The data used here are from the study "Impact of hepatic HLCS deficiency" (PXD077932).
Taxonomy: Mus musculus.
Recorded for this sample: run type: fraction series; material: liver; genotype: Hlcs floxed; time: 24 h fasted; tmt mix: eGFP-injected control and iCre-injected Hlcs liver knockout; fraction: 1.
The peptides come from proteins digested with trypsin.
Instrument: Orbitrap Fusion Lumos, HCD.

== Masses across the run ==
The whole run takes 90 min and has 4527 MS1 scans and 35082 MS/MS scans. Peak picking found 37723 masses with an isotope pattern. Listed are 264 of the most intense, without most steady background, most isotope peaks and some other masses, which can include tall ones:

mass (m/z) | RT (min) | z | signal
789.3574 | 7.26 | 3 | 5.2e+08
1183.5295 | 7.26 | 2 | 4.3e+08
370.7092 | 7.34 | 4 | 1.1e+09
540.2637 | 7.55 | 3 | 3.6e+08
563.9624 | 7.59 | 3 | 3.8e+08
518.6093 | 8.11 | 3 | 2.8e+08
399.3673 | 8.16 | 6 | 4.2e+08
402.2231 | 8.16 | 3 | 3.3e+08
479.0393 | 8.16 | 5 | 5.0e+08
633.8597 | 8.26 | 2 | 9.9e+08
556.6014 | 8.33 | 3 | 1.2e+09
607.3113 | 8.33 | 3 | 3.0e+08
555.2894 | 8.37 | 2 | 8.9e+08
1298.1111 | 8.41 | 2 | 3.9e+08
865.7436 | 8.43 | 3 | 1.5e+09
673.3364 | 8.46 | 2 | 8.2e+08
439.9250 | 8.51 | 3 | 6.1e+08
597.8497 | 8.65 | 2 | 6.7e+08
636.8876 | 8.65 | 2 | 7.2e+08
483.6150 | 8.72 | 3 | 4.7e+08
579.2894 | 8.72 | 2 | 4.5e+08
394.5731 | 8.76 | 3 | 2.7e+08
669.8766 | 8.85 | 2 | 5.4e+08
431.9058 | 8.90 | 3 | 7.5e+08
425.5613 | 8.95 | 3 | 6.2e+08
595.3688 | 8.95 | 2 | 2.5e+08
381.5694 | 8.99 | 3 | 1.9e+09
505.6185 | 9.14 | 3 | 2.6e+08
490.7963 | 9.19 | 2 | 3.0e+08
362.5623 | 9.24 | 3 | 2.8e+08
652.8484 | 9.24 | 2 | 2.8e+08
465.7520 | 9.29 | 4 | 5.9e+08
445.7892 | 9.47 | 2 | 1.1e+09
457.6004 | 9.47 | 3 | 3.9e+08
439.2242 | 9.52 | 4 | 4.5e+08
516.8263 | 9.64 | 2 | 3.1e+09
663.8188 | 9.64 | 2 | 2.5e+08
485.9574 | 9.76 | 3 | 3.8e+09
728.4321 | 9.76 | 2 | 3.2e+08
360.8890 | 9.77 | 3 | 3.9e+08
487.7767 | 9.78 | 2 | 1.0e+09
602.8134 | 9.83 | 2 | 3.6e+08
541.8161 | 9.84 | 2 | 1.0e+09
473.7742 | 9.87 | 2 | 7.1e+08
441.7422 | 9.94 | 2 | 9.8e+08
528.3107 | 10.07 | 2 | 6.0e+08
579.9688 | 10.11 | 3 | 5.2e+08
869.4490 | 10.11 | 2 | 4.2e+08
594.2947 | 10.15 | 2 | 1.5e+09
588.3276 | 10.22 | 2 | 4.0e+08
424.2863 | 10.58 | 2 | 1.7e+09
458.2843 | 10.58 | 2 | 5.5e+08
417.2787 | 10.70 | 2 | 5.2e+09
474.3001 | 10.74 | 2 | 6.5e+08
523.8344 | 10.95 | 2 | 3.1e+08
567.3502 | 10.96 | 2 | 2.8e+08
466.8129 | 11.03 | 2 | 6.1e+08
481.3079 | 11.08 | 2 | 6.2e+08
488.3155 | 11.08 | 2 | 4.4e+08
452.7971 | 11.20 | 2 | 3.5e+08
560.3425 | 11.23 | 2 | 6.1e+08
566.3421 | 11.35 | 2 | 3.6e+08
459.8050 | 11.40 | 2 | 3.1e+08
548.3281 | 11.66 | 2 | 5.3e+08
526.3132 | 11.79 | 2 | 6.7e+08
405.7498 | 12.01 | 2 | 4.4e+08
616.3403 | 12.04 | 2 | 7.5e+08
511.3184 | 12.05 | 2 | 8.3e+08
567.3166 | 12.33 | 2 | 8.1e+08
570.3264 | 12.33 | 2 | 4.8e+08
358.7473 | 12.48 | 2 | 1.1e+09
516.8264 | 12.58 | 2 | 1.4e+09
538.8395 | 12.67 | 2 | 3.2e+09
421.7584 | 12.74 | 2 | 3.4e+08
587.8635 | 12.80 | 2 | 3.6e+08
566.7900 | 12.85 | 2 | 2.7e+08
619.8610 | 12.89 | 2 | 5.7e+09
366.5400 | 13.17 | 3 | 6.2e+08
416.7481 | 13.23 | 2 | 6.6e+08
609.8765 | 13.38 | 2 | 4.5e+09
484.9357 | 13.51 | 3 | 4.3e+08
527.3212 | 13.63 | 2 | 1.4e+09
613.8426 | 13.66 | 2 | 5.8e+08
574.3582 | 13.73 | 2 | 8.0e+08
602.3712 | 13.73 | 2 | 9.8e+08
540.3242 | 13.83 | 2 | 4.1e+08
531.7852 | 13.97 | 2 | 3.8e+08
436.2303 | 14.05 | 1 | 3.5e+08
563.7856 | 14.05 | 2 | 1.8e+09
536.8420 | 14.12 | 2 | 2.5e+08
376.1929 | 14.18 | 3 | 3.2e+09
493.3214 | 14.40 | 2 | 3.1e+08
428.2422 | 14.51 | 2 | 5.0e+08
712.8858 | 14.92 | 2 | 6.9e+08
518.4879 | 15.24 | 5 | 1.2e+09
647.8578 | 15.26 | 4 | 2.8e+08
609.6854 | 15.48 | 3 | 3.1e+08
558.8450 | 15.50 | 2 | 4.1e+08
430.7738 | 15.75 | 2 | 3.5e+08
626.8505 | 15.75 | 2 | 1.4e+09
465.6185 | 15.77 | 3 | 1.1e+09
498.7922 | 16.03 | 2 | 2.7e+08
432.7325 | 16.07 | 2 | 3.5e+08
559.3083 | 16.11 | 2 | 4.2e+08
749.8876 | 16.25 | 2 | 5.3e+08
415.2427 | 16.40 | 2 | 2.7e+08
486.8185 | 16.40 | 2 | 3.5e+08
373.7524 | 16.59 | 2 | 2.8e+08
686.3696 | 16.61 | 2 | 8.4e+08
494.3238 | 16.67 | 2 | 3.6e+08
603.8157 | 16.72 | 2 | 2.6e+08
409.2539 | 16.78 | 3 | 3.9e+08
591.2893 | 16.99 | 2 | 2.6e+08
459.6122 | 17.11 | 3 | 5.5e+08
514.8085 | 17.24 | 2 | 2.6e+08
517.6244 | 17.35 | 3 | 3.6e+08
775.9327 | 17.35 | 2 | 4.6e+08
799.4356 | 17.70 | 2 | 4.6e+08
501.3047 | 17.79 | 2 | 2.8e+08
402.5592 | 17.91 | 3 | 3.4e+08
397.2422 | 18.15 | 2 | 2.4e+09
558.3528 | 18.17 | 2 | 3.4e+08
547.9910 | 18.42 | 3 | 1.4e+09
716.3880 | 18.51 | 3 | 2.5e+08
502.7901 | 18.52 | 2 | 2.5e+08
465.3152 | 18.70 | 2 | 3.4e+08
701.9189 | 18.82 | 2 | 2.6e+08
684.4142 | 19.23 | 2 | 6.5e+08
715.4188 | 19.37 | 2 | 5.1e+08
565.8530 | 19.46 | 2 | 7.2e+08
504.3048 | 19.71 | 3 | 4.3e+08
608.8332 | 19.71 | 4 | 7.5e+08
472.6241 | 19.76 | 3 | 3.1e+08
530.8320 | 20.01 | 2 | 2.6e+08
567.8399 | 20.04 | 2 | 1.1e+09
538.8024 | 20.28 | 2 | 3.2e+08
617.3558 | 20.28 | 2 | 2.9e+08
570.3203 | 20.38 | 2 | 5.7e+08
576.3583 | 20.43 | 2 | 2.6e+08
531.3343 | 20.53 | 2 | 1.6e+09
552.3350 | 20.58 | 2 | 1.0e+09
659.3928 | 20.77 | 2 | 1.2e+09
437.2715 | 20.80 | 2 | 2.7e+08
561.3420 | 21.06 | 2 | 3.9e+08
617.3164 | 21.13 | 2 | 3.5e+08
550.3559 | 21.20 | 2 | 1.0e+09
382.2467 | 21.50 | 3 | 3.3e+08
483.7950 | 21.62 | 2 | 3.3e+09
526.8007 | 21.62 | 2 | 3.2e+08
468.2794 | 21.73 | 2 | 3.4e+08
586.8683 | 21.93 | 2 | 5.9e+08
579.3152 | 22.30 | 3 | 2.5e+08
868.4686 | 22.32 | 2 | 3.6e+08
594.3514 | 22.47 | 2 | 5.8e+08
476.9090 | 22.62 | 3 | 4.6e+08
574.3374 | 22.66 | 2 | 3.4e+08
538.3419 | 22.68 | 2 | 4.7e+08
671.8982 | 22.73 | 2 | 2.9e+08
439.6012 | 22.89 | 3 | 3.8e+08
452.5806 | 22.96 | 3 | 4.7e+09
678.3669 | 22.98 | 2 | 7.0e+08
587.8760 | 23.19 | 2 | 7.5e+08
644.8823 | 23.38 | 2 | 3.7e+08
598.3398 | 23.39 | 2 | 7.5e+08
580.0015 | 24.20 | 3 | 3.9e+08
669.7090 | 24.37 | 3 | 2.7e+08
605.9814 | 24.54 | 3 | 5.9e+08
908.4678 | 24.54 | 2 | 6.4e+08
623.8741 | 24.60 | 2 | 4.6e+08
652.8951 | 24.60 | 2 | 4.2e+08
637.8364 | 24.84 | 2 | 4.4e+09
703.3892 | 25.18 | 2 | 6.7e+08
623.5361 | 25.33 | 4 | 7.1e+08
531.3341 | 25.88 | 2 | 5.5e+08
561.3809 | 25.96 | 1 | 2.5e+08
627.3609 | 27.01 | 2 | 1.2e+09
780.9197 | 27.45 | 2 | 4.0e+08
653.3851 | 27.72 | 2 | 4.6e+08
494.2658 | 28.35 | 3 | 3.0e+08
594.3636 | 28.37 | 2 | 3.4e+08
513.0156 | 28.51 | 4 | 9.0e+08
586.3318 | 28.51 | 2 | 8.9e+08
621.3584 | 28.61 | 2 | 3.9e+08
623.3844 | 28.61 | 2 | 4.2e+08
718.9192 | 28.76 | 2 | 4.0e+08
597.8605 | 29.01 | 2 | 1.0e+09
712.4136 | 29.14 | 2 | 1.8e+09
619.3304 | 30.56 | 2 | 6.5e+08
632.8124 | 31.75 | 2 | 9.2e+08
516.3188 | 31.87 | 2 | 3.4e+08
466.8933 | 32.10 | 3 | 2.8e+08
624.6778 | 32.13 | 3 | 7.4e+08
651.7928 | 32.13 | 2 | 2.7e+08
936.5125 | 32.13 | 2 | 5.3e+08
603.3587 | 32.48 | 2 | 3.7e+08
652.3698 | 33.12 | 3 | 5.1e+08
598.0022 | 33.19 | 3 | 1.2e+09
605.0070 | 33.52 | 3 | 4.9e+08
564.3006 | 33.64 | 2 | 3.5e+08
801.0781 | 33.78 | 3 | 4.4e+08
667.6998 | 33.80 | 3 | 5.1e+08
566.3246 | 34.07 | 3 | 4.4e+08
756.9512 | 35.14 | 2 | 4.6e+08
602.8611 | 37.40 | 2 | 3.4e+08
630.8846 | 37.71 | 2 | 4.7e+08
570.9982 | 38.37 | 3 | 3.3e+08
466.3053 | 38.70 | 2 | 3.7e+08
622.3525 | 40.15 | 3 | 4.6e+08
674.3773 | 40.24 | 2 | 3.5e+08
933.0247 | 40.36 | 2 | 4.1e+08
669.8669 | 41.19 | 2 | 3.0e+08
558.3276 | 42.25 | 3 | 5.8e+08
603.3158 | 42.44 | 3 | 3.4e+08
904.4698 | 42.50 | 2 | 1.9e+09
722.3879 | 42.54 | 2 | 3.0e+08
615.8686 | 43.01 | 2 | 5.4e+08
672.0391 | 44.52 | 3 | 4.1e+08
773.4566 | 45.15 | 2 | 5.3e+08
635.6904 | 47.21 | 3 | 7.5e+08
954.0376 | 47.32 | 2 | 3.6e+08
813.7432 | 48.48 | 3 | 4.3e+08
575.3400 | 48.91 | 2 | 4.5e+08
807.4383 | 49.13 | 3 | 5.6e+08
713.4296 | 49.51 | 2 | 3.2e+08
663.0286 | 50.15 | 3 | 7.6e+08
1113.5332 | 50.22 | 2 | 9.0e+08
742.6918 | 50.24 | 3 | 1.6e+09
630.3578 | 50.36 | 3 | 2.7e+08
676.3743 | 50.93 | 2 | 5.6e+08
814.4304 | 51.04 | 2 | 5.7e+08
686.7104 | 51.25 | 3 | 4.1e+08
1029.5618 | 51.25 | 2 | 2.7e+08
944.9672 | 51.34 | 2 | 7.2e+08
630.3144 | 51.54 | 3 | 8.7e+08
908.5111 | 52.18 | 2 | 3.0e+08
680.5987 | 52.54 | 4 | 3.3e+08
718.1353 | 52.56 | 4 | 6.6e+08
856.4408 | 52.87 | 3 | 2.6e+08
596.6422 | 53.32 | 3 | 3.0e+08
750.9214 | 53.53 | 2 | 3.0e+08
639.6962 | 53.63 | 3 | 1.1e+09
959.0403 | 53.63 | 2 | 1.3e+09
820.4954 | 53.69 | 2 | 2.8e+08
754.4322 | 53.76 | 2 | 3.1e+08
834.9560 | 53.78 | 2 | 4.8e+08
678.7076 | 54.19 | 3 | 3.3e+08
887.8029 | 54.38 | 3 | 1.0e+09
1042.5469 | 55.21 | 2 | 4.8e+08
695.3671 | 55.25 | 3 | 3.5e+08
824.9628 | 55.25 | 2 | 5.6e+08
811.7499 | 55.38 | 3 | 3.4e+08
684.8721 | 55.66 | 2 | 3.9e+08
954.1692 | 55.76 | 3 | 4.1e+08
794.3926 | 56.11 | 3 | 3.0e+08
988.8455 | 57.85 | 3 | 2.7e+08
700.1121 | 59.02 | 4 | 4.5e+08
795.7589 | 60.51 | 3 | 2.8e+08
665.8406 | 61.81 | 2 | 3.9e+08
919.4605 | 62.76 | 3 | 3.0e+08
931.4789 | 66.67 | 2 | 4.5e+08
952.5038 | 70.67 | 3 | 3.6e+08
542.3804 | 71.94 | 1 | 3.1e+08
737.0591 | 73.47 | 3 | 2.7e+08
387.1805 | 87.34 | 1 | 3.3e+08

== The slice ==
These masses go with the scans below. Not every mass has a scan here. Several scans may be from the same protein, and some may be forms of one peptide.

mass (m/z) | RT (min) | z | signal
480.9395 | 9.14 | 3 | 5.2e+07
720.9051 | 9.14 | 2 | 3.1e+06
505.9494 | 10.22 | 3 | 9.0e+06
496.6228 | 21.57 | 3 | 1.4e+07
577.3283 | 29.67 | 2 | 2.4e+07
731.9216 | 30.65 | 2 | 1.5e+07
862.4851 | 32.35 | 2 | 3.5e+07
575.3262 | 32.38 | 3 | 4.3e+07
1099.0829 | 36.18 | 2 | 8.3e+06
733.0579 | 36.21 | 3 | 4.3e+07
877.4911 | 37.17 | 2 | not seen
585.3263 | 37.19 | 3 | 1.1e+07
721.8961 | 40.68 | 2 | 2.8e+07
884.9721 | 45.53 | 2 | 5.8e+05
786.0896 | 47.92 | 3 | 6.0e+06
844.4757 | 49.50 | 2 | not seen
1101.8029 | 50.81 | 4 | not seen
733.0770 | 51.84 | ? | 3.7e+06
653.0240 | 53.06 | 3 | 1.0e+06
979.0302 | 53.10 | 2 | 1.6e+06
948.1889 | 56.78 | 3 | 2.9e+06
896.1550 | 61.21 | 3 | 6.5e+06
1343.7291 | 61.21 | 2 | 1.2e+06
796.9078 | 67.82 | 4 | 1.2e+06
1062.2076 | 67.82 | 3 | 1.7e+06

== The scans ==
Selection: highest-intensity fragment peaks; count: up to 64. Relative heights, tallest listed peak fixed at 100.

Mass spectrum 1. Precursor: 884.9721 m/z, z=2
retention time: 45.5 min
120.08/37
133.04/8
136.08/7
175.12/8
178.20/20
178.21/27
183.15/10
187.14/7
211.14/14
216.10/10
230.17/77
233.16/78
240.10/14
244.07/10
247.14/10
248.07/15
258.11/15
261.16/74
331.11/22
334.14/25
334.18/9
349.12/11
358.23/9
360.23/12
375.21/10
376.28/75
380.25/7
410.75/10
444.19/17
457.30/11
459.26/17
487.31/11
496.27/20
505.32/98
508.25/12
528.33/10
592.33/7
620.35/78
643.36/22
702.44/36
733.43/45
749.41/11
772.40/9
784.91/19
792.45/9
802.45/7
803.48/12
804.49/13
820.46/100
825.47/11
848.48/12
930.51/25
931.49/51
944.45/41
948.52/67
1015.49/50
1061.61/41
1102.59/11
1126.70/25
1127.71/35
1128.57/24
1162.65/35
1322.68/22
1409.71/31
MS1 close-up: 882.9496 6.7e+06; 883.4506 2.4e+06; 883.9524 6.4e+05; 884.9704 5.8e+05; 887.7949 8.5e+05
Explained peaks:
  120.08 imm(F)
  133.04 imm(C(cam))
  216.10 int QS
  230.17 cleaved tag
  233.16 a2
  247.14 int FV
  248.07 int SC[Carbamidomethyl]
  261.16 b2
  331.11 int SC[Carbamidomethyl]T-18
  334.18 int FVS
  349.12 int SC[Carbamidomethyl]T
  360.23 b3
  376.28 y1
  487.31 y2-18
  505.32 y2
  620.35 y3
  733.43 y4
  802.45 y5-18
  820.46 y5
  930.51 y6-18
  931.49 y6-17
  948.52 y6
  1061.61 y7
  1162.65 y8
  1322.68 y9
  1409.71 y10
Hits:
1. LFVSC[Carbamidomethyl]TIQSIDEK[TMT6plex] - 99%
Source protein: Acyl-coenzyme A thioesterase THEM4 (Them4, Q3UUI3)

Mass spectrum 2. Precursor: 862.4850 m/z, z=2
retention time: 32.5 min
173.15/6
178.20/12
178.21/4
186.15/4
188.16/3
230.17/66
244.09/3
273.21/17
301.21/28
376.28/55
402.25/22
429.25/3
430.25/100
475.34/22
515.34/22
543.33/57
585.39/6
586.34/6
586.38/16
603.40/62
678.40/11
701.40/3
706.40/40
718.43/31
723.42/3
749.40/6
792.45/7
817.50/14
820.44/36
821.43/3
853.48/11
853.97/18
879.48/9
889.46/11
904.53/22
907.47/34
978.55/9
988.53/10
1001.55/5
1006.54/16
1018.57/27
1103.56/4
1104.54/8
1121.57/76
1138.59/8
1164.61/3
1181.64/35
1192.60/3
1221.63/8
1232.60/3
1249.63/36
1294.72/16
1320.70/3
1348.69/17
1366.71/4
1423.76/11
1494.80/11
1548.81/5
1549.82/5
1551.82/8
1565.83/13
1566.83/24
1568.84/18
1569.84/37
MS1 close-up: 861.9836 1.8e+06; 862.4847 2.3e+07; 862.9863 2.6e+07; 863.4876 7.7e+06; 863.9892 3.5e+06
Explained peaks:
  230.17 cleaved tag
  244.09 int DQ
  273.21 a1
  301.21 b1
  376.28 y1
  402.25 a2
  430.25 b2
  475.34 y2
  515.34 a3
  543.33 b3
  585.39 y3-18
  586.38 y3-17
  603.40 y3
  678.40 a4
  701.40 y4-17
  706.40 b4
  718.43 y4
  792.45 a5
  817.50 y5
  820.44 b5
  853.48 precursor-18(2+)
  853.97 precursor-17(2+)
  879.48 a6
  889.46 b6-18
  904.53 y6
  907.47 b6
  978.55 a7
  988.53 b7-18
  1001.55 y7-17
  1006.54 b7
  1018.57 y7
  1103.56 b8-18
  1104.54 b8-17
  1121.57 b8
  1164.61 y8-17
  1181.64 y8
  1221.63 a9
  1232.60 b9-17
  1249.63 b9
  1294.72 y9
  1320.70 a10
  1348.69 b10
  1423.76 y10
Hits:
1. [TMT6plex]-AEIYNSVDQVK[TMT6plex] - 99%
Source protein: 17-beta-hydroxysteroid dehydrogenase 13 (Hsd17b13, Q8VCR2)

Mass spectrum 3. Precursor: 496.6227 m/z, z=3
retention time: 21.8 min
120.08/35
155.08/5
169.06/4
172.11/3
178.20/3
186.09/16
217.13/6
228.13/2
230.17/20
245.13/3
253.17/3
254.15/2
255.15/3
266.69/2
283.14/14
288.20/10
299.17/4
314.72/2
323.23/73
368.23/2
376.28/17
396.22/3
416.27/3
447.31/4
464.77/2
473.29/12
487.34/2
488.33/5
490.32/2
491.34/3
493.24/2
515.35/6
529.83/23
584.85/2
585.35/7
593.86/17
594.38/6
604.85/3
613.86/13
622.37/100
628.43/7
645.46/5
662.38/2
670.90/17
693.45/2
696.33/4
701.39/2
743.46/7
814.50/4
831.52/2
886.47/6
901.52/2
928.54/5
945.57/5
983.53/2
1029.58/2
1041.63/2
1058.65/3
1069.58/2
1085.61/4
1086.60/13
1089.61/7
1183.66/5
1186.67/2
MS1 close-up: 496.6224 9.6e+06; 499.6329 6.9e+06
Explained peaks:
  120.08 imm(F)
  155.08 int PG
  186.09 int GQ
  217.13 a2
  228.13 int LN
  230.17 cleaved tag
  245.13 b2
  266.69 y2(2+)
  283.14 int PGQ
  299.17 int GQL
  314.72 y3-17(2+)
  323.23 y3(2+)
  376.28 y1
  396.22 int PGQL
  416.27 y5(2+)
  464.77 y6-17(2+)
  473.29 y6(2+)
  515.35 y2-17
  529.83 y7(2+)
  584.85 y8-18(2+)
  585.35 y8-17(2+)
  593.86 y8(2+)
  613.86 y9-17(2+)
  622.37 y9(2+)
  628.43 y3-17
  645.46 y3
  662.38 y10-17(2+)
  670.90 y10(2+)
  743.46 y4-17
  814.50 y5-17
  831.52 y5
  928.54 y6-17
  945.57 y6
  1041.63 y7-17
  1058.65 y7
Hits:
1. FPGQLNADLRK[TMT6plex] - 99%
Source protein: Tubulin beta-4B chain (Tubb4b, P68372) (or a close relative)

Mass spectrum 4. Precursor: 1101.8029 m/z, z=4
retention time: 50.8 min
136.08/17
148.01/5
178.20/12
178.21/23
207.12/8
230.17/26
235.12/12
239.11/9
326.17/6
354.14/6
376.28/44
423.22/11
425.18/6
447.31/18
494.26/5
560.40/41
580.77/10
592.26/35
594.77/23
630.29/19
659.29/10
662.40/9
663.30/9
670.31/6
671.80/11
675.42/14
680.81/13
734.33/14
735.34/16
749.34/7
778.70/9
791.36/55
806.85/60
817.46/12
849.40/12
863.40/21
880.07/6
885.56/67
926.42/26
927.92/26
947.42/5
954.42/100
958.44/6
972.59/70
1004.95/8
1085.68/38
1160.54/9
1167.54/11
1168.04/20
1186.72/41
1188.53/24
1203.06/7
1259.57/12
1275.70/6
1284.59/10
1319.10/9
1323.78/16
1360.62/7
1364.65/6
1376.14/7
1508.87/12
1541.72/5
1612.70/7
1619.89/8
Explained peaks:
  136.08 imm(Y)
  207.12 int PH-28
  230.17 cleaved tag
  235.12 int PH
  239.11 int TH
  326.17 int PLD
  354.14 int THD
  376.28 y1
  423.22 int PPLD
  425.18 int ATHD
  447.31 y2
  494.26 int PPLDA
  560.40 y3
  592.26 b3
  594.77 b9(2+)
  630.29 b10(2+)
  659.29 int PHATHD
  662.40 y10(2+)
  663.30 b4
  670.31 b17(3+)
  671.80 b11-18(2+)
  675.42 y4
  680.81 b11(2+)
  734.33 b5
  749.34 b12(2+)
  778.70 b20(3+)
  791.36 b6
  806.85 b13(2+)
  863.40 b14(2+)
  885.56 y6
  926.42 a7
  927.92 b15(2+)
  947.42 b16-18(2+)
  954.42 b7
  972.59 y7
  1004.95 b17(2+)
  1085.68 y8
  1160.54 a9
  1167.54 b20(2+)
  1168.04 b20(2+) isotope
  1186.72 y9
  1188.53 b9
  1203.06 b21(2+)
  1259.57 b10
  1275.70 y22(2+)
  1284.59 b22(2+)
  1319.10 b23-18(2+)
  1323.78 y10
  1360.62 b11
  1508.87 y12
  1612.70 b13
  1619.89 y13-17
Hits:
1. [TMT6plex]-C[Carbamidomethyl]SDAAGYPHATHDLEGPPLDAYSIQGQHTISPLDLAK[TMT6plex] - 99%
Source protein: Poly(rC)-binding protein 1 (Pcbp1, P60335)

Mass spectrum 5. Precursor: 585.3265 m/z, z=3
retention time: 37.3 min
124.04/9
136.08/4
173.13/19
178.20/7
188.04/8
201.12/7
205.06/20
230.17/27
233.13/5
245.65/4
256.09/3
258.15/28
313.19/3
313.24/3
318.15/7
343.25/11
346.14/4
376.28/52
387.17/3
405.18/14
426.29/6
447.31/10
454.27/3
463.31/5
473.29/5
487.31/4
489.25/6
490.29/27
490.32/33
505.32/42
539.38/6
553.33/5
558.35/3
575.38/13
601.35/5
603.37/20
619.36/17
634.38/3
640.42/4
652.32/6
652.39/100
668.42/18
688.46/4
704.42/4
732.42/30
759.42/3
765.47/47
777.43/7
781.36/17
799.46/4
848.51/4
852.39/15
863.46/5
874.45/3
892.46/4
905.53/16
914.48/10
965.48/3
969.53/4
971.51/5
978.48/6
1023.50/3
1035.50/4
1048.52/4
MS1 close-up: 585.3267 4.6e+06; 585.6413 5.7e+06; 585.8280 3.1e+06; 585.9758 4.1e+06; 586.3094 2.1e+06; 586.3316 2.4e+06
Explained peaks:
  136.08 imm(Y)
  230.17 cleaved tag
  376.28 y1
  447.31 y2
  489.25 b3
  558.35 y3-17
  575.38 y3
  652.32 b4
  688.46 y4
  781.36 b5
  852.39 b6
  965.48 b7
  1048.52 b8-18
Hits:
1. [TMT6plex]-GSDYEALTLQAK[TMT6plex] - 90%
Source protein: Beta-galactoside alpha-2,6-sialyltransferase 1 (St6gal1, Q64685)
Likely interfering peptide: [TMT6plex]-LM[Oxidation]IEMDGTENK[TMT6plex]/3 at m/z 585.64, with b2 490.29, y2 490.32, b3 603.37, y3 619.36, b4 732.42, y5 777.43, b5 863.46, y6 892.46, b6 978.48, y7 1023.50, b7 1035.50

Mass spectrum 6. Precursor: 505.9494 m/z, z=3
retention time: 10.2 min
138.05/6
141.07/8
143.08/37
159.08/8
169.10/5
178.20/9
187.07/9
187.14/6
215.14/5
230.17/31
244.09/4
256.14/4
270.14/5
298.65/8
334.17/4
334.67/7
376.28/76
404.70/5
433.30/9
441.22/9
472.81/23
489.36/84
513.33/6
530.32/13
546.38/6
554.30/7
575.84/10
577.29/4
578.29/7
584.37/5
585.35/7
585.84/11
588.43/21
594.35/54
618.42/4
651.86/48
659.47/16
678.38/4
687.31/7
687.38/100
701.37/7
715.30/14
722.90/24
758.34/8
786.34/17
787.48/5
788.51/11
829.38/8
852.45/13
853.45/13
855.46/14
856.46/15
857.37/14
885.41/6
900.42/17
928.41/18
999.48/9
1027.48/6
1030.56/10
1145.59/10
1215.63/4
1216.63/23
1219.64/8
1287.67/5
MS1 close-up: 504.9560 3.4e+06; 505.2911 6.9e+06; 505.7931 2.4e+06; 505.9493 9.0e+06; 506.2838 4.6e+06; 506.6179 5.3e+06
Explained peaks:
  143.08 b2
  159.08 int AD-28
  187.07 int AD
  230.17 cleaved tag
  244.09 int DQ
  376.28 y1
  472.81 y6(2+)
  489.36 y2
  530.32 y7(2+)
  585.35 y8-18(2+)
  585.84 y8-17(2+)
  588.43 y3
  594.35 y8(2+)
  651.86 y9(2+)
  659.47 y4
  678.38 y10-18(2+)
  687.38 y10(2+)
  722.90 y11(2+)
  788.51 y5
  829.38 a8
  857.37 b8
  900.42 a9
  928.41 b9
  999.48 a10
  1027.48 b10
Hits:
1. AAADQDREAVLK[TMT6plex] - 99%
Source protein: Atypical kinase COQ8A, mitochondrial (Coq8a, Q60936)

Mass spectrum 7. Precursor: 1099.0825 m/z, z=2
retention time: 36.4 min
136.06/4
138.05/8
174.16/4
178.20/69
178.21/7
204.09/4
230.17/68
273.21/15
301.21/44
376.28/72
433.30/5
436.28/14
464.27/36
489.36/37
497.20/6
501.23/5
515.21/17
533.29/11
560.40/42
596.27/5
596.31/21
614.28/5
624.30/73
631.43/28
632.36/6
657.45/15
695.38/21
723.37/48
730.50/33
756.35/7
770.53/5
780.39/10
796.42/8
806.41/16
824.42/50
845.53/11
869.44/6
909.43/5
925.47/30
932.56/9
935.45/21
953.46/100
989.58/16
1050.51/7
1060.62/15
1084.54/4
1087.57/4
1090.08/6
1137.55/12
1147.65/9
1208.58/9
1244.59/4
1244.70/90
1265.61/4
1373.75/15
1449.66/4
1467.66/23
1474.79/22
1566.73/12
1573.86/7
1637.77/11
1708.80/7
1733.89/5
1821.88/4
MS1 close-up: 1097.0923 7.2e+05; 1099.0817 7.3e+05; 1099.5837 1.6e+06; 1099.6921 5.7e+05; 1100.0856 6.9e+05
Explained peaks:
  230.17 cleaved tag
  273.21 a1
  301.21 b1
  376.28 y1
  436.28 a2
  464.27 b2
  489.36 y2
  515.21 int PSAGSD
  560.40 y3
  596.31 a3
  624.30 b3
  631.43 y4
  695.38 a4
  723.37 b4
  730.50 y5
  796.42 a5
  806.41 b5-18
  824.42 b5
  845.53 y6
  925.47 a6
  932.56 y7
  935.45 b6-18
  953.46 b6
  989.58 y8
  1050.51 b7
  1060.62 y9
  1090.08 precursor-18(2+)
  1137.55 b8
  1147.65 y10
  1208.58 b9
  1244.70 y11
  1265.61 b10
  1373.75 y12
  1449.66 b12-18
  1467.66 b12
  1474.79 y13
  1566.73 b13
  1573.86 y14
  1637.77 b14
  1708.80 b15
  1733.89 y15
  1821.88 b16
Hits:
1. [TMT6plex]-AYC[Carbamidomethyl]VTEPSAGSDVAAIK[TMT6plex] - 99%
Source protein: Medium-chain specific acyl-CoA dehydrogenase, mitochondrial (Acadm, P45952)

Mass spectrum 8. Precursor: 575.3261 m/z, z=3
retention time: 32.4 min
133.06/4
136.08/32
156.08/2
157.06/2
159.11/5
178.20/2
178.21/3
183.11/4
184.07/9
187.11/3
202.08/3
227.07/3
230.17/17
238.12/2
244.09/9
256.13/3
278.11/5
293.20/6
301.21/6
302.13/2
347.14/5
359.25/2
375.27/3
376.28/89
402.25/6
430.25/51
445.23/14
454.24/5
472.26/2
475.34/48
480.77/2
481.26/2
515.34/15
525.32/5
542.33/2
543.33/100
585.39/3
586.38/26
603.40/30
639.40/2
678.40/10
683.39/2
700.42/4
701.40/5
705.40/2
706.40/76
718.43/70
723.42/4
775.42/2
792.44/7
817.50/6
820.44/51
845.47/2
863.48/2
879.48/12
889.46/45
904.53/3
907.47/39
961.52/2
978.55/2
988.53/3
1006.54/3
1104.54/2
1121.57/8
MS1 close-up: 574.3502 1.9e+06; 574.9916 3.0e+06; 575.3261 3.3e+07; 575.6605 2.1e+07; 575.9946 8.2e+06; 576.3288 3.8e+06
The same neutral mass as scan 2, in a different charge state and at about the same time. Recurring here: that scan's b7, b8, y1, y2, y3, y4, y5 and y6.
Explained peaks:
  136.08 imm(Y)
  159.11 int SV-28
  184.07 int NS-18
  187.11 int SV
  202.08 int NS
  230.17 cleaved tag
  244.09 int DQ
  278.11 int YN
  301.21 b1
  302.13 int SVD
  359.25 y1-17
  376.28 y1
  402.25 a2
  430.25 b2
  475.34 y2
  515.34 a3
  525.32 b3-18
  543.33 b3
  585.39 y3-18
  586.38 y3-17
  603.40 y3
  678.40 a4
  700.42 y4-18
  701.40 y4-17
  706.40 b4
  718.43 y4
  792.44 a5
  817.50 y5
  820.44 b5
  879.48 a6
  889.46 b6-18
  904.53 y6
  907.47 b6
  978.55 a7
  988.53 b7-18
  1006.54 b7
  1104.54 b8-17
  1121.57 b8
Hits:
1. [TMT6plex]-AEIYNSVDQVK[TMT6plex] - 99%
Source protein: 17-beta-hydroxysteroid dehydrogenase 13 (Hsd17b13, Q8VCR2)

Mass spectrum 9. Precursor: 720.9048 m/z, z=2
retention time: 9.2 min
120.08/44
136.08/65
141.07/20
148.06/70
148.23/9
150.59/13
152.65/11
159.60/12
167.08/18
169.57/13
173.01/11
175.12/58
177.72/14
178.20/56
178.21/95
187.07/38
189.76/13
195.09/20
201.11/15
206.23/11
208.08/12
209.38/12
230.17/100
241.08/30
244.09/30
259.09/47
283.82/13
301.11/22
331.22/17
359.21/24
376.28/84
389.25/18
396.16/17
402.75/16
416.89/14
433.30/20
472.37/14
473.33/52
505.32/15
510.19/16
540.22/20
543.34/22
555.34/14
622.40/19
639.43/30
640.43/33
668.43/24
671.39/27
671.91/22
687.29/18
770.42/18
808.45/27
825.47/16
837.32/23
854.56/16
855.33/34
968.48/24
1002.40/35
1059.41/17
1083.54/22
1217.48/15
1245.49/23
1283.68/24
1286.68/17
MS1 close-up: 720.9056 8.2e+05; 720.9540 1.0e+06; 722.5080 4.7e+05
Explained peaks:
  230.17 cleaved tag
  331.22 a1
  359.21 b1
  376.28 y1
  473.33 y2
  543.34 b3
  671.39 b4
  770.42 y4
  808.45 b5
  968.48 b6
Hits:
1. [TMT6plex]-EALQHC[Carbamidomethyl]PK[TMT6plex] - 98%
Source protein: Alanine--glyoxylate aminotransferase (Agxt, O35423)

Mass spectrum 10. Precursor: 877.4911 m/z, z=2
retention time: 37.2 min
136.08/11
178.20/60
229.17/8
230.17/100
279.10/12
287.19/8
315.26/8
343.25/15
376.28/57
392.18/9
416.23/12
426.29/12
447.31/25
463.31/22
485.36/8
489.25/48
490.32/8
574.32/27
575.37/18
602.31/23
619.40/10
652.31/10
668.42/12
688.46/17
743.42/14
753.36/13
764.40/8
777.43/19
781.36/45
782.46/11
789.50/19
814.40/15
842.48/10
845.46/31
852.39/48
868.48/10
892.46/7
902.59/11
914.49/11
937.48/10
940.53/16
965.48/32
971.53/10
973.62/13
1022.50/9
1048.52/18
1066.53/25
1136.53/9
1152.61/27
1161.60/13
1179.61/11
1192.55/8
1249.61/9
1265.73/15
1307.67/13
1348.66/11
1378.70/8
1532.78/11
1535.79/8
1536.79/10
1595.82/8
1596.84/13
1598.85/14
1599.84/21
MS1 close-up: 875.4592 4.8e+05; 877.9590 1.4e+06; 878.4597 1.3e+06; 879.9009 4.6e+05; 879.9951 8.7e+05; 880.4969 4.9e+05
Same neutral mass as scan 5, in a different charge state and at about the same time. The peaks in common include scan 5's b4, b5, b6, b7, y1, y2, y3 and y4.
Explained peaks:
  136.08 imm(Y)
  230.17 cleaved tag
  279.10 int DY
  287.19 b1
  376.28 y1
  447.31 y2
  489.25 b3
  575.37 y3
  652.31 b4
  688.46 y4
  753.36 a5
  781.36 b5
  789.50 y5
  852.39 b6
  868.48 precursor-18(2+)
  902.59 y6
  937.48 a7
  965.48 b7
  973.62 y7
  1048.52 b8-18
  1066.53 b8
  1161.60 b9-18
  1179.61 b9
  1265.73 y9
  1307.67 b10
  1378.70 b11
Hits:
1. [TMT6plex]-GSDYEALTLQAK[TMT6plex] - 99%
Source protein: Beta-galactoside alpha-2,6-sialyltransferase 1 (St6gal1, Q64685)

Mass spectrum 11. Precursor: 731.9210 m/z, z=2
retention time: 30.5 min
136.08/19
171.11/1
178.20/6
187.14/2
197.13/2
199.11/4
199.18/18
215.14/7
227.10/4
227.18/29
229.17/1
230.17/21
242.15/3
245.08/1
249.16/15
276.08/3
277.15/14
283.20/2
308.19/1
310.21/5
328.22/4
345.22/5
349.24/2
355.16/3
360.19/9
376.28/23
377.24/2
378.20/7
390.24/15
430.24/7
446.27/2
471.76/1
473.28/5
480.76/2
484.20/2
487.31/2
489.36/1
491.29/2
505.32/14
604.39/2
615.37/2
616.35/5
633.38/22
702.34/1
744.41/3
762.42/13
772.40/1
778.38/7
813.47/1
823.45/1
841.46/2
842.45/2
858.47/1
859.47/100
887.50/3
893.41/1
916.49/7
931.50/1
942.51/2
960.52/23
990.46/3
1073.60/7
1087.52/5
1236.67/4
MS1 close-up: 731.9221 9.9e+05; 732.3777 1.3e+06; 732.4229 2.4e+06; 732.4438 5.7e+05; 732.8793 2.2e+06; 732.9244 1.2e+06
Explained peaks:
  136.08 imm(Y)
  171.11 int TP-28
  187.14 int LT-28
  197.13 int LT-18
  199.11 int TP
  199.18 a2
  215.14 int LT
  227.10 int PE
  227.18 b2
  230.17 cleaved tag
  249.16 int LY-28
  277.15 int LY
  355.16 int PEQ
  360.19 int YLT-18
  376.28 y1
  378.20 int YLT
  390.24 b3
  430.24 y5(2+)
  471.76 y6-18(2+)
  480.76 y6(2+)
  484.20 int PEQE
  487.31 y2-18
  491.29 int LYLT
  505.32 y2
  615.37 y3-18
  616.35 y3-17
  633.38 y3
  744.41 y4-18
  762.42 y4
  841.46 y5-18
  842.45 y5-17
  859.47 y5
  942.51 y6-18
  960.52 y6
  1073.60 y7
  1236.67 y8
Hits:
1. ILYLTPEQEK[TMT6plex] - 99%
Source protein: Eukaryotic peptide chain release factor subunit 1 (Etf1, Q8BWY3)

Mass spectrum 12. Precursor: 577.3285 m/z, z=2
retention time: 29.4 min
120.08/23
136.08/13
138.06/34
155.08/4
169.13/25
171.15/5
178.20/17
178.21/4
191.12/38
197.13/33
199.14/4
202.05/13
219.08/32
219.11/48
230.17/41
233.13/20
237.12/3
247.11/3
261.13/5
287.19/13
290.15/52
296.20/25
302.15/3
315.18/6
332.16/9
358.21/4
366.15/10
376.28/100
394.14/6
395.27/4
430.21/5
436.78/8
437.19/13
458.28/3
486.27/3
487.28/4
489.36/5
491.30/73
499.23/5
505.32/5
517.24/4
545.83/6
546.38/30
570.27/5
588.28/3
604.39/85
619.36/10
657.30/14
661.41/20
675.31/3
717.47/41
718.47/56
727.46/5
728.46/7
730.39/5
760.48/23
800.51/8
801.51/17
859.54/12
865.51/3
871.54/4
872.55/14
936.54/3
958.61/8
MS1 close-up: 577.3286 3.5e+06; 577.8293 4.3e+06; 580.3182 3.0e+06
Explained peaks:
  120.08 imm(F)
  191.12 a2
  219.08 int AM[Oxidation]
  219.11 b2
  230.17 cleaved tag
  233.13 int M[Oxidation]I-28
  261.13 int M[Oxidation]I
  290.15 b3
  332.16 int AM[Oxidation]I
  366.15 int FAM[Oxidation]
  376.28 y1
  437.19 b4
  486.27 b5-64
  491.30 y2
  604.39 y3
  717.47 y4
  800.51 y5-64
  871.54 y6-64
Hits:
1. AFAM[Oxidation]IIDK[TMT6plex] - 99%
Source protein: Poly(rC)-binding protein 1 (Pcbp1, P60335) (or a close relative)

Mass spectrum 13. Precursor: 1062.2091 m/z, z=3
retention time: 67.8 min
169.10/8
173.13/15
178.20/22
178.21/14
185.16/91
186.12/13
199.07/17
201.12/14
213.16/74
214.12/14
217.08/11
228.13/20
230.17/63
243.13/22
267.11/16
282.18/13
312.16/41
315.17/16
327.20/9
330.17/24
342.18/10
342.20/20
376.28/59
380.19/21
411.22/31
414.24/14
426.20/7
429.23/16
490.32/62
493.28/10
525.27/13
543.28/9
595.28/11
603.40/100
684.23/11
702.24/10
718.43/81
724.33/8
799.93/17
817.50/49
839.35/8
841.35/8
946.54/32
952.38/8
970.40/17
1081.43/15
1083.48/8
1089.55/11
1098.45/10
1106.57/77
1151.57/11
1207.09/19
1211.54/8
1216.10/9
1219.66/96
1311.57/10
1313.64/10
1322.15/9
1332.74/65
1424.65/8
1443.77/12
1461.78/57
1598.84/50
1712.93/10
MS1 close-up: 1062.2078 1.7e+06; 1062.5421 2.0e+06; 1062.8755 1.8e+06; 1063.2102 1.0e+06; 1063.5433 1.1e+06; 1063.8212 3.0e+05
Explained peaks:
  173.13 int SI-28
  185.16 a2
  186.12 int NV-28
  199.07 int ES-18
  201.12 int SI
  213.16 b2
  214.12 int NV
  217.08 int ES
  228.13 int IN
  230.17 cleaved tag
  243.13 int LE
  267.11 int HE
  312.16 int LES-18
  315.17 int SIN
  327.20 int INV
  330.17 int LES
  342.18 int NVQ
  342.20 b3
  376.28 y1
  380.19 int LHE
  411.22 b4-18
  414.24 int SINV
  429.23 b4
  490.32 y2
  493.28 int LHEI
  603.40 y3
  718.43 y4
  799.93 y11(2+)
  817.50 y5
  946.54 y6
  1089.55 y7-17
  1106.57 y7
  1151.57 y17(2+)
  1207.09 y18-17(2+)
  1219.66 y8
  1313.64 y20-17(2+)
  1322.15 y20(2+)
  1332.74 y9
  1443.77 y10-18
  1461.78 y10
  1598.84 y11
Hits:
1. VLESINVQMDENTLHEILC[Carbamidomethyl]EVDLNK[TMT6plex] - 99%
Source protein: Glycerol-3-phosphate dehydrogenase, mitochondrial (Gpd2, Q64521)

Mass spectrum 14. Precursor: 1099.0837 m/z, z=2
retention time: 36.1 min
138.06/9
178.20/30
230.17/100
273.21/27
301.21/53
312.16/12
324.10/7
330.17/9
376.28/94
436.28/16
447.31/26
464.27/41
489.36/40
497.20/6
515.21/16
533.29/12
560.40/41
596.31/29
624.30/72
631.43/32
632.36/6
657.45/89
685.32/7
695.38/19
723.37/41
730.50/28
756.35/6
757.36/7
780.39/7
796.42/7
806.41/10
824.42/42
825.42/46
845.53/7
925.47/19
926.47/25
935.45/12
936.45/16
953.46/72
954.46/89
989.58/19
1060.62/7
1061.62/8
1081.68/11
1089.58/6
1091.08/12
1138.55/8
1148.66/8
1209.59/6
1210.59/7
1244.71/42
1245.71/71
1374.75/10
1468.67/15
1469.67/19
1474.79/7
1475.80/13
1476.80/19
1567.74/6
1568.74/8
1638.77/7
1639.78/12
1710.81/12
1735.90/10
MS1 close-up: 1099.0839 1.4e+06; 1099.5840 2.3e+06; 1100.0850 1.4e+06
The same precursor as scan 7 and at about the same time. Shared peaks include scan 7's y3, y4, y5, y6, y8, y9, y11 and y13.
Explained peaks:
  230.17 cleaved tag
  273.21 a1
  301.21 b1
  312.16 int VTE-18
  324.10 int YC[Carbamidomethyl]
  330.17 int VTE
  376.28 y1
  436.28 a2
  464.27 b2
  489.36 y2
  515.21 int PSAGSD
  560.40 y3
  596.31 a3
  624.30 b3
  631.43 y4
  695.38 a4
  723.37 b4
  730.50 y5
  796.42 a5
  806.41 b5-18
  824.42 b5
  845.53 y6
  925.47 a6
  935.45 b6-18
  953.46 b6
  989.58 y8
  1060.62 y9
  1061.62 y9 isotope
  1244.71 y11
  1474.79 y13
Hits:
1. [TMT6plex]-AYC[Carbamidomethyl]VTEPSAGSDVAAIK[TMT6plex] - 99%
Source protein: Medium-chain specific acyl-CoA dehydrogenase, mitochondrial (Acadm, P45952)

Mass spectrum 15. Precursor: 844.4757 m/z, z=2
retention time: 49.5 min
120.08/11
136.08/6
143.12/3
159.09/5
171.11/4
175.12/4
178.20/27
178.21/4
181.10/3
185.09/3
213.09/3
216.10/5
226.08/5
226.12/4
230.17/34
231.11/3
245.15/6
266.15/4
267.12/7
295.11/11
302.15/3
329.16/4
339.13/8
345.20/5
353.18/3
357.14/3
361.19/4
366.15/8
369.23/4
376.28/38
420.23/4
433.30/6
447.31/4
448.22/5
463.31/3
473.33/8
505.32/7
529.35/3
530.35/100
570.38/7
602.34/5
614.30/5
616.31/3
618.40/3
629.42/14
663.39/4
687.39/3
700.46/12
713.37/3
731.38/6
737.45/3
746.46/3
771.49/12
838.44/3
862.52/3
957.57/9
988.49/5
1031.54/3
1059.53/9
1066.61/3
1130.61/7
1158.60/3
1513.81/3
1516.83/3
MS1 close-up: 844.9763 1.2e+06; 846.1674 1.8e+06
Explained peaks: no assignments
Hits: not identified

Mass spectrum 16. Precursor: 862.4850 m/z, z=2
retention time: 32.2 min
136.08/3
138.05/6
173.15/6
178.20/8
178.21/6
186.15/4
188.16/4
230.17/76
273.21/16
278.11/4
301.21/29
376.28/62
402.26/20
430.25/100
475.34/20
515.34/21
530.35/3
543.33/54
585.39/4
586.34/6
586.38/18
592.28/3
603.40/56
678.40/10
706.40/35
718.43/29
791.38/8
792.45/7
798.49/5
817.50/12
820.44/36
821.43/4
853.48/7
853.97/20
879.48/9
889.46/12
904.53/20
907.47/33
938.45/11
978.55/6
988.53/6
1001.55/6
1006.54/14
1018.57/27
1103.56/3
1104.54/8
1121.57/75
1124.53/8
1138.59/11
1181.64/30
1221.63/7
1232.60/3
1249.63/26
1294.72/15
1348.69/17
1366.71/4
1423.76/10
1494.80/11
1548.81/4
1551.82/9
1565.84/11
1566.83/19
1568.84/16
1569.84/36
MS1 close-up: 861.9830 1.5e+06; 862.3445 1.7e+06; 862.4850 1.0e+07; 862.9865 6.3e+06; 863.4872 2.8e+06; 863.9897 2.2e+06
The same precursor as scan 2 and at about the same time. Shared peaks include that scan's y3, y4, y5, y6, y7, y8, y9 and y10.
Explained peaks:
  136.08 imm(Y)
  230.17 cleaved tag
  273.21 a1
  278.11 int YN
  301.21 b1
  376.28 y1
  402.26 a2
  430.25 b2
  475.34 y2
  515.34 a3
  543.33 b3
  585.39 y3-18
  586.38 y3-17
  603.40 y3
  678.40 a4
  706.40 b4
  718.43 y4
  792.45 a5
  817.50 y5
  820.44 b5
  853.48 precursor-18(2+)
  853.97 precursor-17(2+)
  879.48 a6
  889.46 b6-18
  904.53 y6
  907.47 b6
  978.55 a7
  988.53 b7-18
  1001.55 y7-17
  1006.54 b7
  1018.57 y7
  1103.56 b8-18
  1104.54 b8-17
  1121.57 b8
  1181.64 y8
  1221.63 a9
  1232.60 b9-17
  1249.63 b9
  1294.72 y9
  1348.69 b10
  1423.76 y10
Hits:
1. [TMT6plex]-AEIYNSVDQVK[TMT6plex] - 99%
Source protein: 17-beta-hydroxysteroid dehydrogenase 13 (Hsd17b13, Q8VCR2)

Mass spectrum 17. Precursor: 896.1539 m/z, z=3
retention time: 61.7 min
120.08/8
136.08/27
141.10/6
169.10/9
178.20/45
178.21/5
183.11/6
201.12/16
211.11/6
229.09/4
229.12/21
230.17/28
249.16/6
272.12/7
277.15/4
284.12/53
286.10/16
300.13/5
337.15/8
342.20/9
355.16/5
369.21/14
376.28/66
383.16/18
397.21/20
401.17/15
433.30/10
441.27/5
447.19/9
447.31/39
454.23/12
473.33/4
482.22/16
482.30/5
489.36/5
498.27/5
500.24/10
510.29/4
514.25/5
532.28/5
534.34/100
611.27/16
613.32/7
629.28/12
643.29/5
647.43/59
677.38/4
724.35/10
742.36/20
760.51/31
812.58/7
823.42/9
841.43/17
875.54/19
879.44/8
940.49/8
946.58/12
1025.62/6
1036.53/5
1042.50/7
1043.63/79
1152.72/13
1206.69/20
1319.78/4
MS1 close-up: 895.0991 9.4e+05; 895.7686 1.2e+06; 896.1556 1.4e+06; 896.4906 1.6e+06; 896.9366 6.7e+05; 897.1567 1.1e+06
Explained peaks:
  136.08 imm(Y)
  141.10 int PA-28
  169.10 int PA
  201.12 a2
  211.11 b2-18
  229.09 int NN
  229.12 b2
  230.17 cleaved tag
  249.16 int IY-28
  272.12 int VGD
  277.15 int IY
  284.12 int PAD
  300.13 int NNA
  342.20 int VEI
  376.28 y1
  383.16 b4-18
  397.21 int PADL
  401.17 b4
  441.27 int VEIV
  447.19 int YPAD
  447.31 y2
  482.22 b5-18
  500.24 b5
  510.29 int PADLL
  534.34 y3
  611.27 b6-18
  629.28 b6
  647.43 y4
  724.35 b7-18
  742.36 b7
  760.51 y5
  823.42 b8-18
  841.43 b8
  875.54 y6
  940.49 b9
  946.58 y7
  1025.62 y8-18
  1036.53 b10-18
  1043.63 y8
  1206.69 y9
  1319.78 y10
Hits:
1. EVGDVEIVVNNAGAIYPADLLSAK[TMT6plex] - 99%
Source protein: 17-beta-hydroxysteroid dehydrogenase 13 (Hsd17b13, Q8VCR2)

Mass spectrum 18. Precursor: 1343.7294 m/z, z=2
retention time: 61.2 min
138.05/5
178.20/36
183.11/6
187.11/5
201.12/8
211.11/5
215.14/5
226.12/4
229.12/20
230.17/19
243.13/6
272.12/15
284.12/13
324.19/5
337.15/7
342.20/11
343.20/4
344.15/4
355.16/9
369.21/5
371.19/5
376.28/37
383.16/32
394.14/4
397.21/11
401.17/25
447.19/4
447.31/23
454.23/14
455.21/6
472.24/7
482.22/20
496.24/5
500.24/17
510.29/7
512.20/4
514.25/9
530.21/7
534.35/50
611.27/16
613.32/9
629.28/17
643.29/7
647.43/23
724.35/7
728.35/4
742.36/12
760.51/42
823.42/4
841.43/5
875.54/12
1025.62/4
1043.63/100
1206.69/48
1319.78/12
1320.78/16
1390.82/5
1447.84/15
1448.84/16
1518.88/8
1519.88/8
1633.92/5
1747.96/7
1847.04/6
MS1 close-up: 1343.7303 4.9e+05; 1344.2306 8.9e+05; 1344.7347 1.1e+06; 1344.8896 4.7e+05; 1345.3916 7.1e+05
The same neutral mass as scan 17, at another charge. The peaks in common include scan 17's y2, y3, y4, y5, y6, y8, y9 and y10.
Explained peaks:
  201.12 a2
  211.11 b2-18
  215.14 int EI-28
  229.12 b2
  230.17 cleaved tag
  243.13 int EI
  272.12 int VGD
  284.12 int PAD
  324.19 int VEI-18
  342.20 int VEI
  344.15 int DVE
  371.19 int VGDV
  376.28 y1
  383.16 b4-18
  397.21 int PADL
  401.17 b4
  447.19 int YPAD
  447.31 y2
  472.24 a5
  482.22 b5-18
  500.24 b5
  510.29 int PADLL
  534.35 y3
  611.27 b6-18
  629.28 b6
  647.43 y4
  724.35 b7-18
  742.36 b7
  760.51 y5
  823.42 b8-18
  841.43 b8
  875.54 y6
  1025.62 y8-18
  1043.63 y8
  1206.69 y9
  1319.78 y10
  1320.78 y10 isotope
  1390.82 y11
  1447.84 y12
  1448.84 y12 isotope
  1518.88 y13
  1519.88 y13 isotope
Hits:
1. EVGDVEIVVNNAGAIYPADLLSAK[TMT6plex] - 99%
Source protein: 17-beta-hydroxysteroid dehydrogenase 13 (Hsd17b13, Q8VCR2)

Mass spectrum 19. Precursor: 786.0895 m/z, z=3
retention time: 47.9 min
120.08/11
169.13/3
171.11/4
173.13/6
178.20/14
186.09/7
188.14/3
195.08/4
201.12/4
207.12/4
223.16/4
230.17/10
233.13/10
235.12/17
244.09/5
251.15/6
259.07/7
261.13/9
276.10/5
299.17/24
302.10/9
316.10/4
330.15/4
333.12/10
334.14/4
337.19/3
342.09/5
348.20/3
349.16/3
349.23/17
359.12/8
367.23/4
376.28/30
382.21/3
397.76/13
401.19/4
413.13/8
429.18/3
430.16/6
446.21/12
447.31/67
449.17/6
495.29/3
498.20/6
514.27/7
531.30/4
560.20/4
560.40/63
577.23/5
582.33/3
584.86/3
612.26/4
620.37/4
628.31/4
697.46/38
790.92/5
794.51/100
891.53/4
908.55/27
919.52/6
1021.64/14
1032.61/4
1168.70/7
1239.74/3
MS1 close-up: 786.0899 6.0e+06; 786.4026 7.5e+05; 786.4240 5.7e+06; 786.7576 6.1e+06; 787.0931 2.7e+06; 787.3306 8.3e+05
Explained peaks:
  120.08 imm(F)
  171.11 b2
  173.13 int LS-28
  186.09 int GQ
  201.12 int LS
  207.12 int PH-28
  223.16 int HL-28
  230.17 cleaved tag
  233.13 int M[Oxidation]L-28
  235.12 int PH
  244.09 int QD
  251.15 int HL
  261.13 int M[Oxidation]L
  276.10 int QM[Oxidation]
  299.17 b3
  302.10 int DDA
  333.12 int GQM[Oxidation]
  334.14 int DAF
  348.20 int PHL
  349.16 int NPH
  349.23 y4(2+)
  359.12 int QDD
  376.28 y1
  382.21 b4-64
  397.76 y5(2+)
  429.18 b4-17
  430.16 int QDDA
  446.21 b4
  447.31 y2
  449.17 int DDAF
  495.29 b5-64
  560.40 y3
  582.33 b6-64
  584.86 y8(2+)
  620.37 y9(2+)
  628.31 b6-18
  697.46 y4
  790.92 y12-17(2+)
  794.51 y5
  891.53 y6-17
  908.55 y6
  1021.64 y7
  1168.70 y8
  1239.74 y9
Hits:
1. LGQM[Oxidation]LSIQDDAFINPHLAK[TMT6plex] - 99%
Source protein: Atypical kinase COQ8A, mitochondrial (Coq8a, Q60936)

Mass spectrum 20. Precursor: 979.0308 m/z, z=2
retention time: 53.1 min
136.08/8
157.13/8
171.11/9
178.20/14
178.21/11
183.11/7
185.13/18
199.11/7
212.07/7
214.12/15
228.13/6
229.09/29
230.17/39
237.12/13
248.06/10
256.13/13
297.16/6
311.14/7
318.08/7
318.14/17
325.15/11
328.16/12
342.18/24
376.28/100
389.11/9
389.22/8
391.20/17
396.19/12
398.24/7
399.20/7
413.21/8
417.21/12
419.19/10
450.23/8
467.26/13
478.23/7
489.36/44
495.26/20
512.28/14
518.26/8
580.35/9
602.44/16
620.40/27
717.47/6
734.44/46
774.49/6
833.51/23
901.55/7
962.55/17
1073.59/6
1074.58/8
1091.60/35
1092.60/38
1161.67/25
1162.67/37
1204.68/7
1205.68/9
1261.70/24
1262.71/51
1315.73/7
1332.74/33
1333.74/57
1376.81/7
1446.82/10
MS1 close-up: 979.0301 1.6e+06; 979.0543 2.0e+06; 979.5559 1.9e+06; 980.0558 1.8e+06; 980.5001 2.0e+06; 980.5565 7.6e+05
Explained peaks:
  136.08 imm(Y)
  171.11 a2
  199.11 b2
  228.13 a3
  230.17 cleaved tag
  256.13 b3
  318.14 int PGY
  376.28 y1
  391.20 a4
  417.21 int PGYV
  419.19 b4
  489.36 y2
  518.26 b5
  602.44 y3
  717.47 y4
  901.55 y6-64
  1161.67 y8-64
Hits:
1. TPGYVITPYTM[Oxidation]DLLK[TMT6plex] - 98%
Source protein: Glutamine--tRNA ligase (Qars1, Q8BML9)

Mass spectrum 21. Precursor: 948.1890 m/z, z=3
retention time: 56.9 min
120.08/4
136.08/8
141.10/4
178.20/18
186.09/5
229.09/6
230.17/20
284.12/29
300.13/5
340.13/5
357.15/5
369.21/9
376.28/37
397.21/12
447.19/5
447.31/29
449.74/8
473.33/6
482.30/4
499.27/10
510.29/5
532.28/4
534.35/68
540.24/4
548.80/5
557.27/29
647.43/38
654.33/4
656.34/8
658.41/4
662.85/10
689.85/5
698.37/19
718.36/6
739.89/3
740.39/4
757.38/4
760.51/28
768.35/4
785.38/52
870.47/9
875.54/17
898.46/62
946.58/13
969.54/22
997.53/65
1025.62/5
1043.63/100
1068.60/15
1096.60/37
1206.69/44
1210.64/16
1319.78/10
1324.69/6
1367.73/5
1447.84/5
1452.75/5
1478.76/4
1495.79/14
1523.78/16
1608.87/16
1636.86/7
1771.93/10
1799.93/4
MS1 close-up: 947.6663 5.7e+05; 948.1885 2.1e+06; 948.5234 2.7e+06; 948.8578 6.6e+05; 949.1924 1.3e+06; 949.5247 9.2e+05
Against scan 18, the neutral mass is about 156.10 Da heavier. The peaks in common include that scan's y3, y4, y5, y6, y8, y9, y10 and y12. Moved by the same mass: that scan's b4 to 557.27 (b5 here), b5 to 656.34 (b6 here), b6 to 785.38 (b7 here), b7 to 898.46 (b8 here), b8 to 997.53 (b9 here).
Explained peaks:
  136.08 imm(Y)
  186.09 int NA
  229.09 int NN
  230.17 cleaved tag
  284.12 int PAD
  300.13 int NNA
  357.15 int NNAG
  376.28 y1
  397.21 int PADL
  447.19 int YPAD
  447.31 y2
  449.74 b8(2+)
  499.27 b9(2+)
  510.29 int PADLL
  534.35 y3
  540.24 b5-17
  548.80 b10(2+)
  557.27 b5
  647.43 y4
  654.33 b12-17(2+)
  656.34 b6
  662.85 b12(2+)
  689.85 b13-17(2+)
  698.37 b13(2+)
  718.36 b14-17(2+)
  757.38 a7
  760.51 y5
  768.35 b7-17
  785.38 b7
  870.47 a8
  875.54 y6
  898.46 b8
  946.58 y7
  969.54 a9
  997.53 b9
  1025.62 y8-18
  1043.63 y8
  1068.60 a10
  1096.60 b10
  1206.69 y9
  1210.64 b11
  1319.78 y10
  1324.69 b12
  1447.84 y12
  1452.75 b14
  1495.79 a15
  1523.78 b15
  1608.87 a16
  1636.86 b16
  1771.93 a17
  1799.93 b17
Hits:
1. REVGDVEIVVNNAGAIYPADLLSAK[TMT6plex] - 99%
Source protein: 17-beta-hydroxysteroid dehydrogenase 13 (Hsd17b13, Q8VCR2)

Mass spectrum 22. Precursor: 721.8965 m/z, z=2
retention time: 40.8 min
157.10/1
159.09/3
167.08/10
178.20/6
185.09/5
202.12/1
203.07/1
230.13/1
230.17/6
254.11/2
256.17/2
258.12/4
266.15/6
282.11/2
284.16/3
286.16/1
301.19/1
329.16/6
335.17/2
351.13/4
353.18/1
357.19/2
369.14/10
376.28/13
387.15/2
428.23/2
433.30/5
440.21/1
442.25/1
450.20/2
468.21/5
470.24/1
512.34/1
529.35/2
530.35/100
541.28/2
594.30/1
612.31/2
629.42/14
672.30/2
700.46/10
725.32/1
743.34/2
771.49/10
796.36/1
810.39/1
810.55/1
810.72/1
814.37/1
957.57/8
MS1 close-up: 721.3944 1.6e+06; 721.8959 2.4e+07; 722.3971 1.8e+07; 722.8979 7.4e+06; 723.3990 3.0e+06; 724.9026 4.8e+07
Explained peaks:
  157.10 int SP-28
  159.09 imm(W)
  167.08 int SP-18
  185.09 int SP
  203.07 b2
  230.13 int WA-28
  230.17 cleaved tag
  258.12 int WA
  266.15 int PSV-18
  282.11 b3-18
  284.16 int PSV
  286.16 int VW
  329.16 int WAA
  357.19 int VWA
  369.14 b4-18
  376.28 y1
  387.15 b4
  428.23 int VWAA
  433.30 y2
  468.21 b5-18
  470.24 int PSVW
  512.34 y3-18
  530.35 y3
  541.28 int PSVWA
  612.31 int PSVWAA
  629.42 y4
  672.30 b6
  700.46 y5
  725.32 b7-18
  743.34 b7
  771.49 y6
  796.36 b8-18
  814.37 b8
  957.57 y7
Hits:
1. DSPSVWAAVPGK[TMT6plex] - 99%
Source protein: Profilin-1 (Pfn1, P62962)

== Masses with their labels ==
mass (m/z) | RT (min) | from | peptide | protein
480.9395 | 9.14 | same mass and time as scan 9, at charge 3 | [TMT6plex]-EALQHC[Carbamidomethyl]PK[TMT6plex] | Agxt
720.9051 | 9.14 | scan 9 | [TMT6plex]-EALQHC[Carbamidomethyl]PK[TMT6plex] | Agxt
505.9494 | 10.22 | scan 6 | AAADQDREAVLK[TMT6plex] | Coq8a
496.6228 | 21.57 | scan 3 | FPGQLNADLRK[TMT6plex] | Tubb4b (or a close relative)
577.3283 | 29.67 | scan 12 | AFAM[Oxidation]IIDK[TMT6plex] | Pcbp1 (or a close relative)
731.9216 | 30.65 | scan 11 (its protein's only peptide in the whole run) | ILYLTPEQEK[TMT6plex] | Etf1 (rests on one peptide)
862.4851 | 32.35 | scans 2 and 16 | [TMT6plex]-AEIYNSVDQVK[TMT6plex] | Hsd17b13
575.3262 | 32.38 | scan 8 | [TMT6plex]-AEIYNSVDQVK[TMT6plex] | Hsd17b13
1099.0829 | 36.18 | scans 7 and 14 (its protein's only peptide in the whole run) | [TMT6plex]-AYC[Carbamidomethyl]VTEPSAGSDVAAIK[TMT6plex] | Acadm (rests on one peptide)
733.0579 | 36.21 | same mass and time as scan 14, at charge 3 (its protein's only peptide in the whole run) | [TMT6plex]-AYC[Carbamidomethyl]VTEPSAGSDVAAIK[TMT6plex] | Acadm (rests on one peptide)
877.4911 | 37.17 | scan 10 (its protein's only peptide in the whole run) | [TMT6plex]-GSDYEALTLQAK[TMT6plex] | St6gal1 (rests on one peptide)
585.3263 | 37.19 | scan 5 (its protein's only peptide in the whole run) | [TMT6plex]-GSDYEALTLQAK[TMT6plex] | St6gal1 (rests on one peptide)
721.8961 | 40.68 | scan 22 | DSPSVWAAVPGK[TMT6plex] | Pfn1
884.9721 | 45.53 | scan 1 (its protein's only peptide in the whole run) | LFVSC[Carbamidomethyl]TIQSIDEK[TMT6plex] | Them4 (rests on one peptide)
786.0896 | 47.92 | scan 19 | LGQM[Oxidation]LSIQDDAFINPHLAK[TMT6plex] | Coq8a
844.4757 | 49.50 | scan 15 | unknown | -
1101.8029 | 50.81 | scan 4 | [TMT6plex]-C[Carbamidomethyl]SDAAGYPHATHDLEGPPLDAYSIQGQHTISPLDLAK[TMT6plex] | Pcbp1
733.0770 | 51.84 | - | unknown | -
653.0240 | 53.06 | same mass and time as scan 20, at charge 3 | TPGYVITPYTM[Oxidation]DLLK[TMT6plex] | Qars1
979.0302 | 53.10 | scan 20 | TPGYVITPYTM[Oxidation]DLLK[TMT6plex] | Qars1
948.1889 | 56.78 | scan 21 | REVGDVEIVVNNAGAIYPADLLSAK[TMT6plex] | Hsd17b13
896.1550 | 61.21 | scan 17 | EVGDVEIVVNNAGAIYPADLLSAK[TMT6plex] | Hsd17b13
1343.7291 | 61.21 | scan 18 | EVGDVEIVVNNAGAIYPADLLSAK[TMT6plex] | Hsd17b13
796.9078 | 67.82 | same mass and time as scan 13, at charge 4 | VLESINVQMDENTLHEILC[Carbamidomethyl]EVDLNK[TMT6plex] | Gpd2
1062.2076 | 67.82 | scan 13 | VLESINVQMDENTLHEILC[Carbamidomethyl]EVDLNK[TMT6plex] | Gpd2

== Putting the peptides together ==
- Scans 2, 8, 16, 17, 18 and 21: 3 peptides of 17-beta-hydroxysteroid dehydrogenase 13 (Hsd17b13, Q8VCR2). These scans cover residues 98-133 of its 304 residues.
- Scans 4 and 12: 2 peptides of Poly(rC)-binding protein 1 (Pcbp1, P60335). These scans cover residues 71-78 and 201-237 of its 356 residues. 1 of the peptides could also come from a close relative.
- Scans 6 and 19: 2 peptides of Atypical kinase COQ8A, mitochondrial (Coq8a, Q60936). These scans cover residues 274-292 and 525-536 of its 645 residues.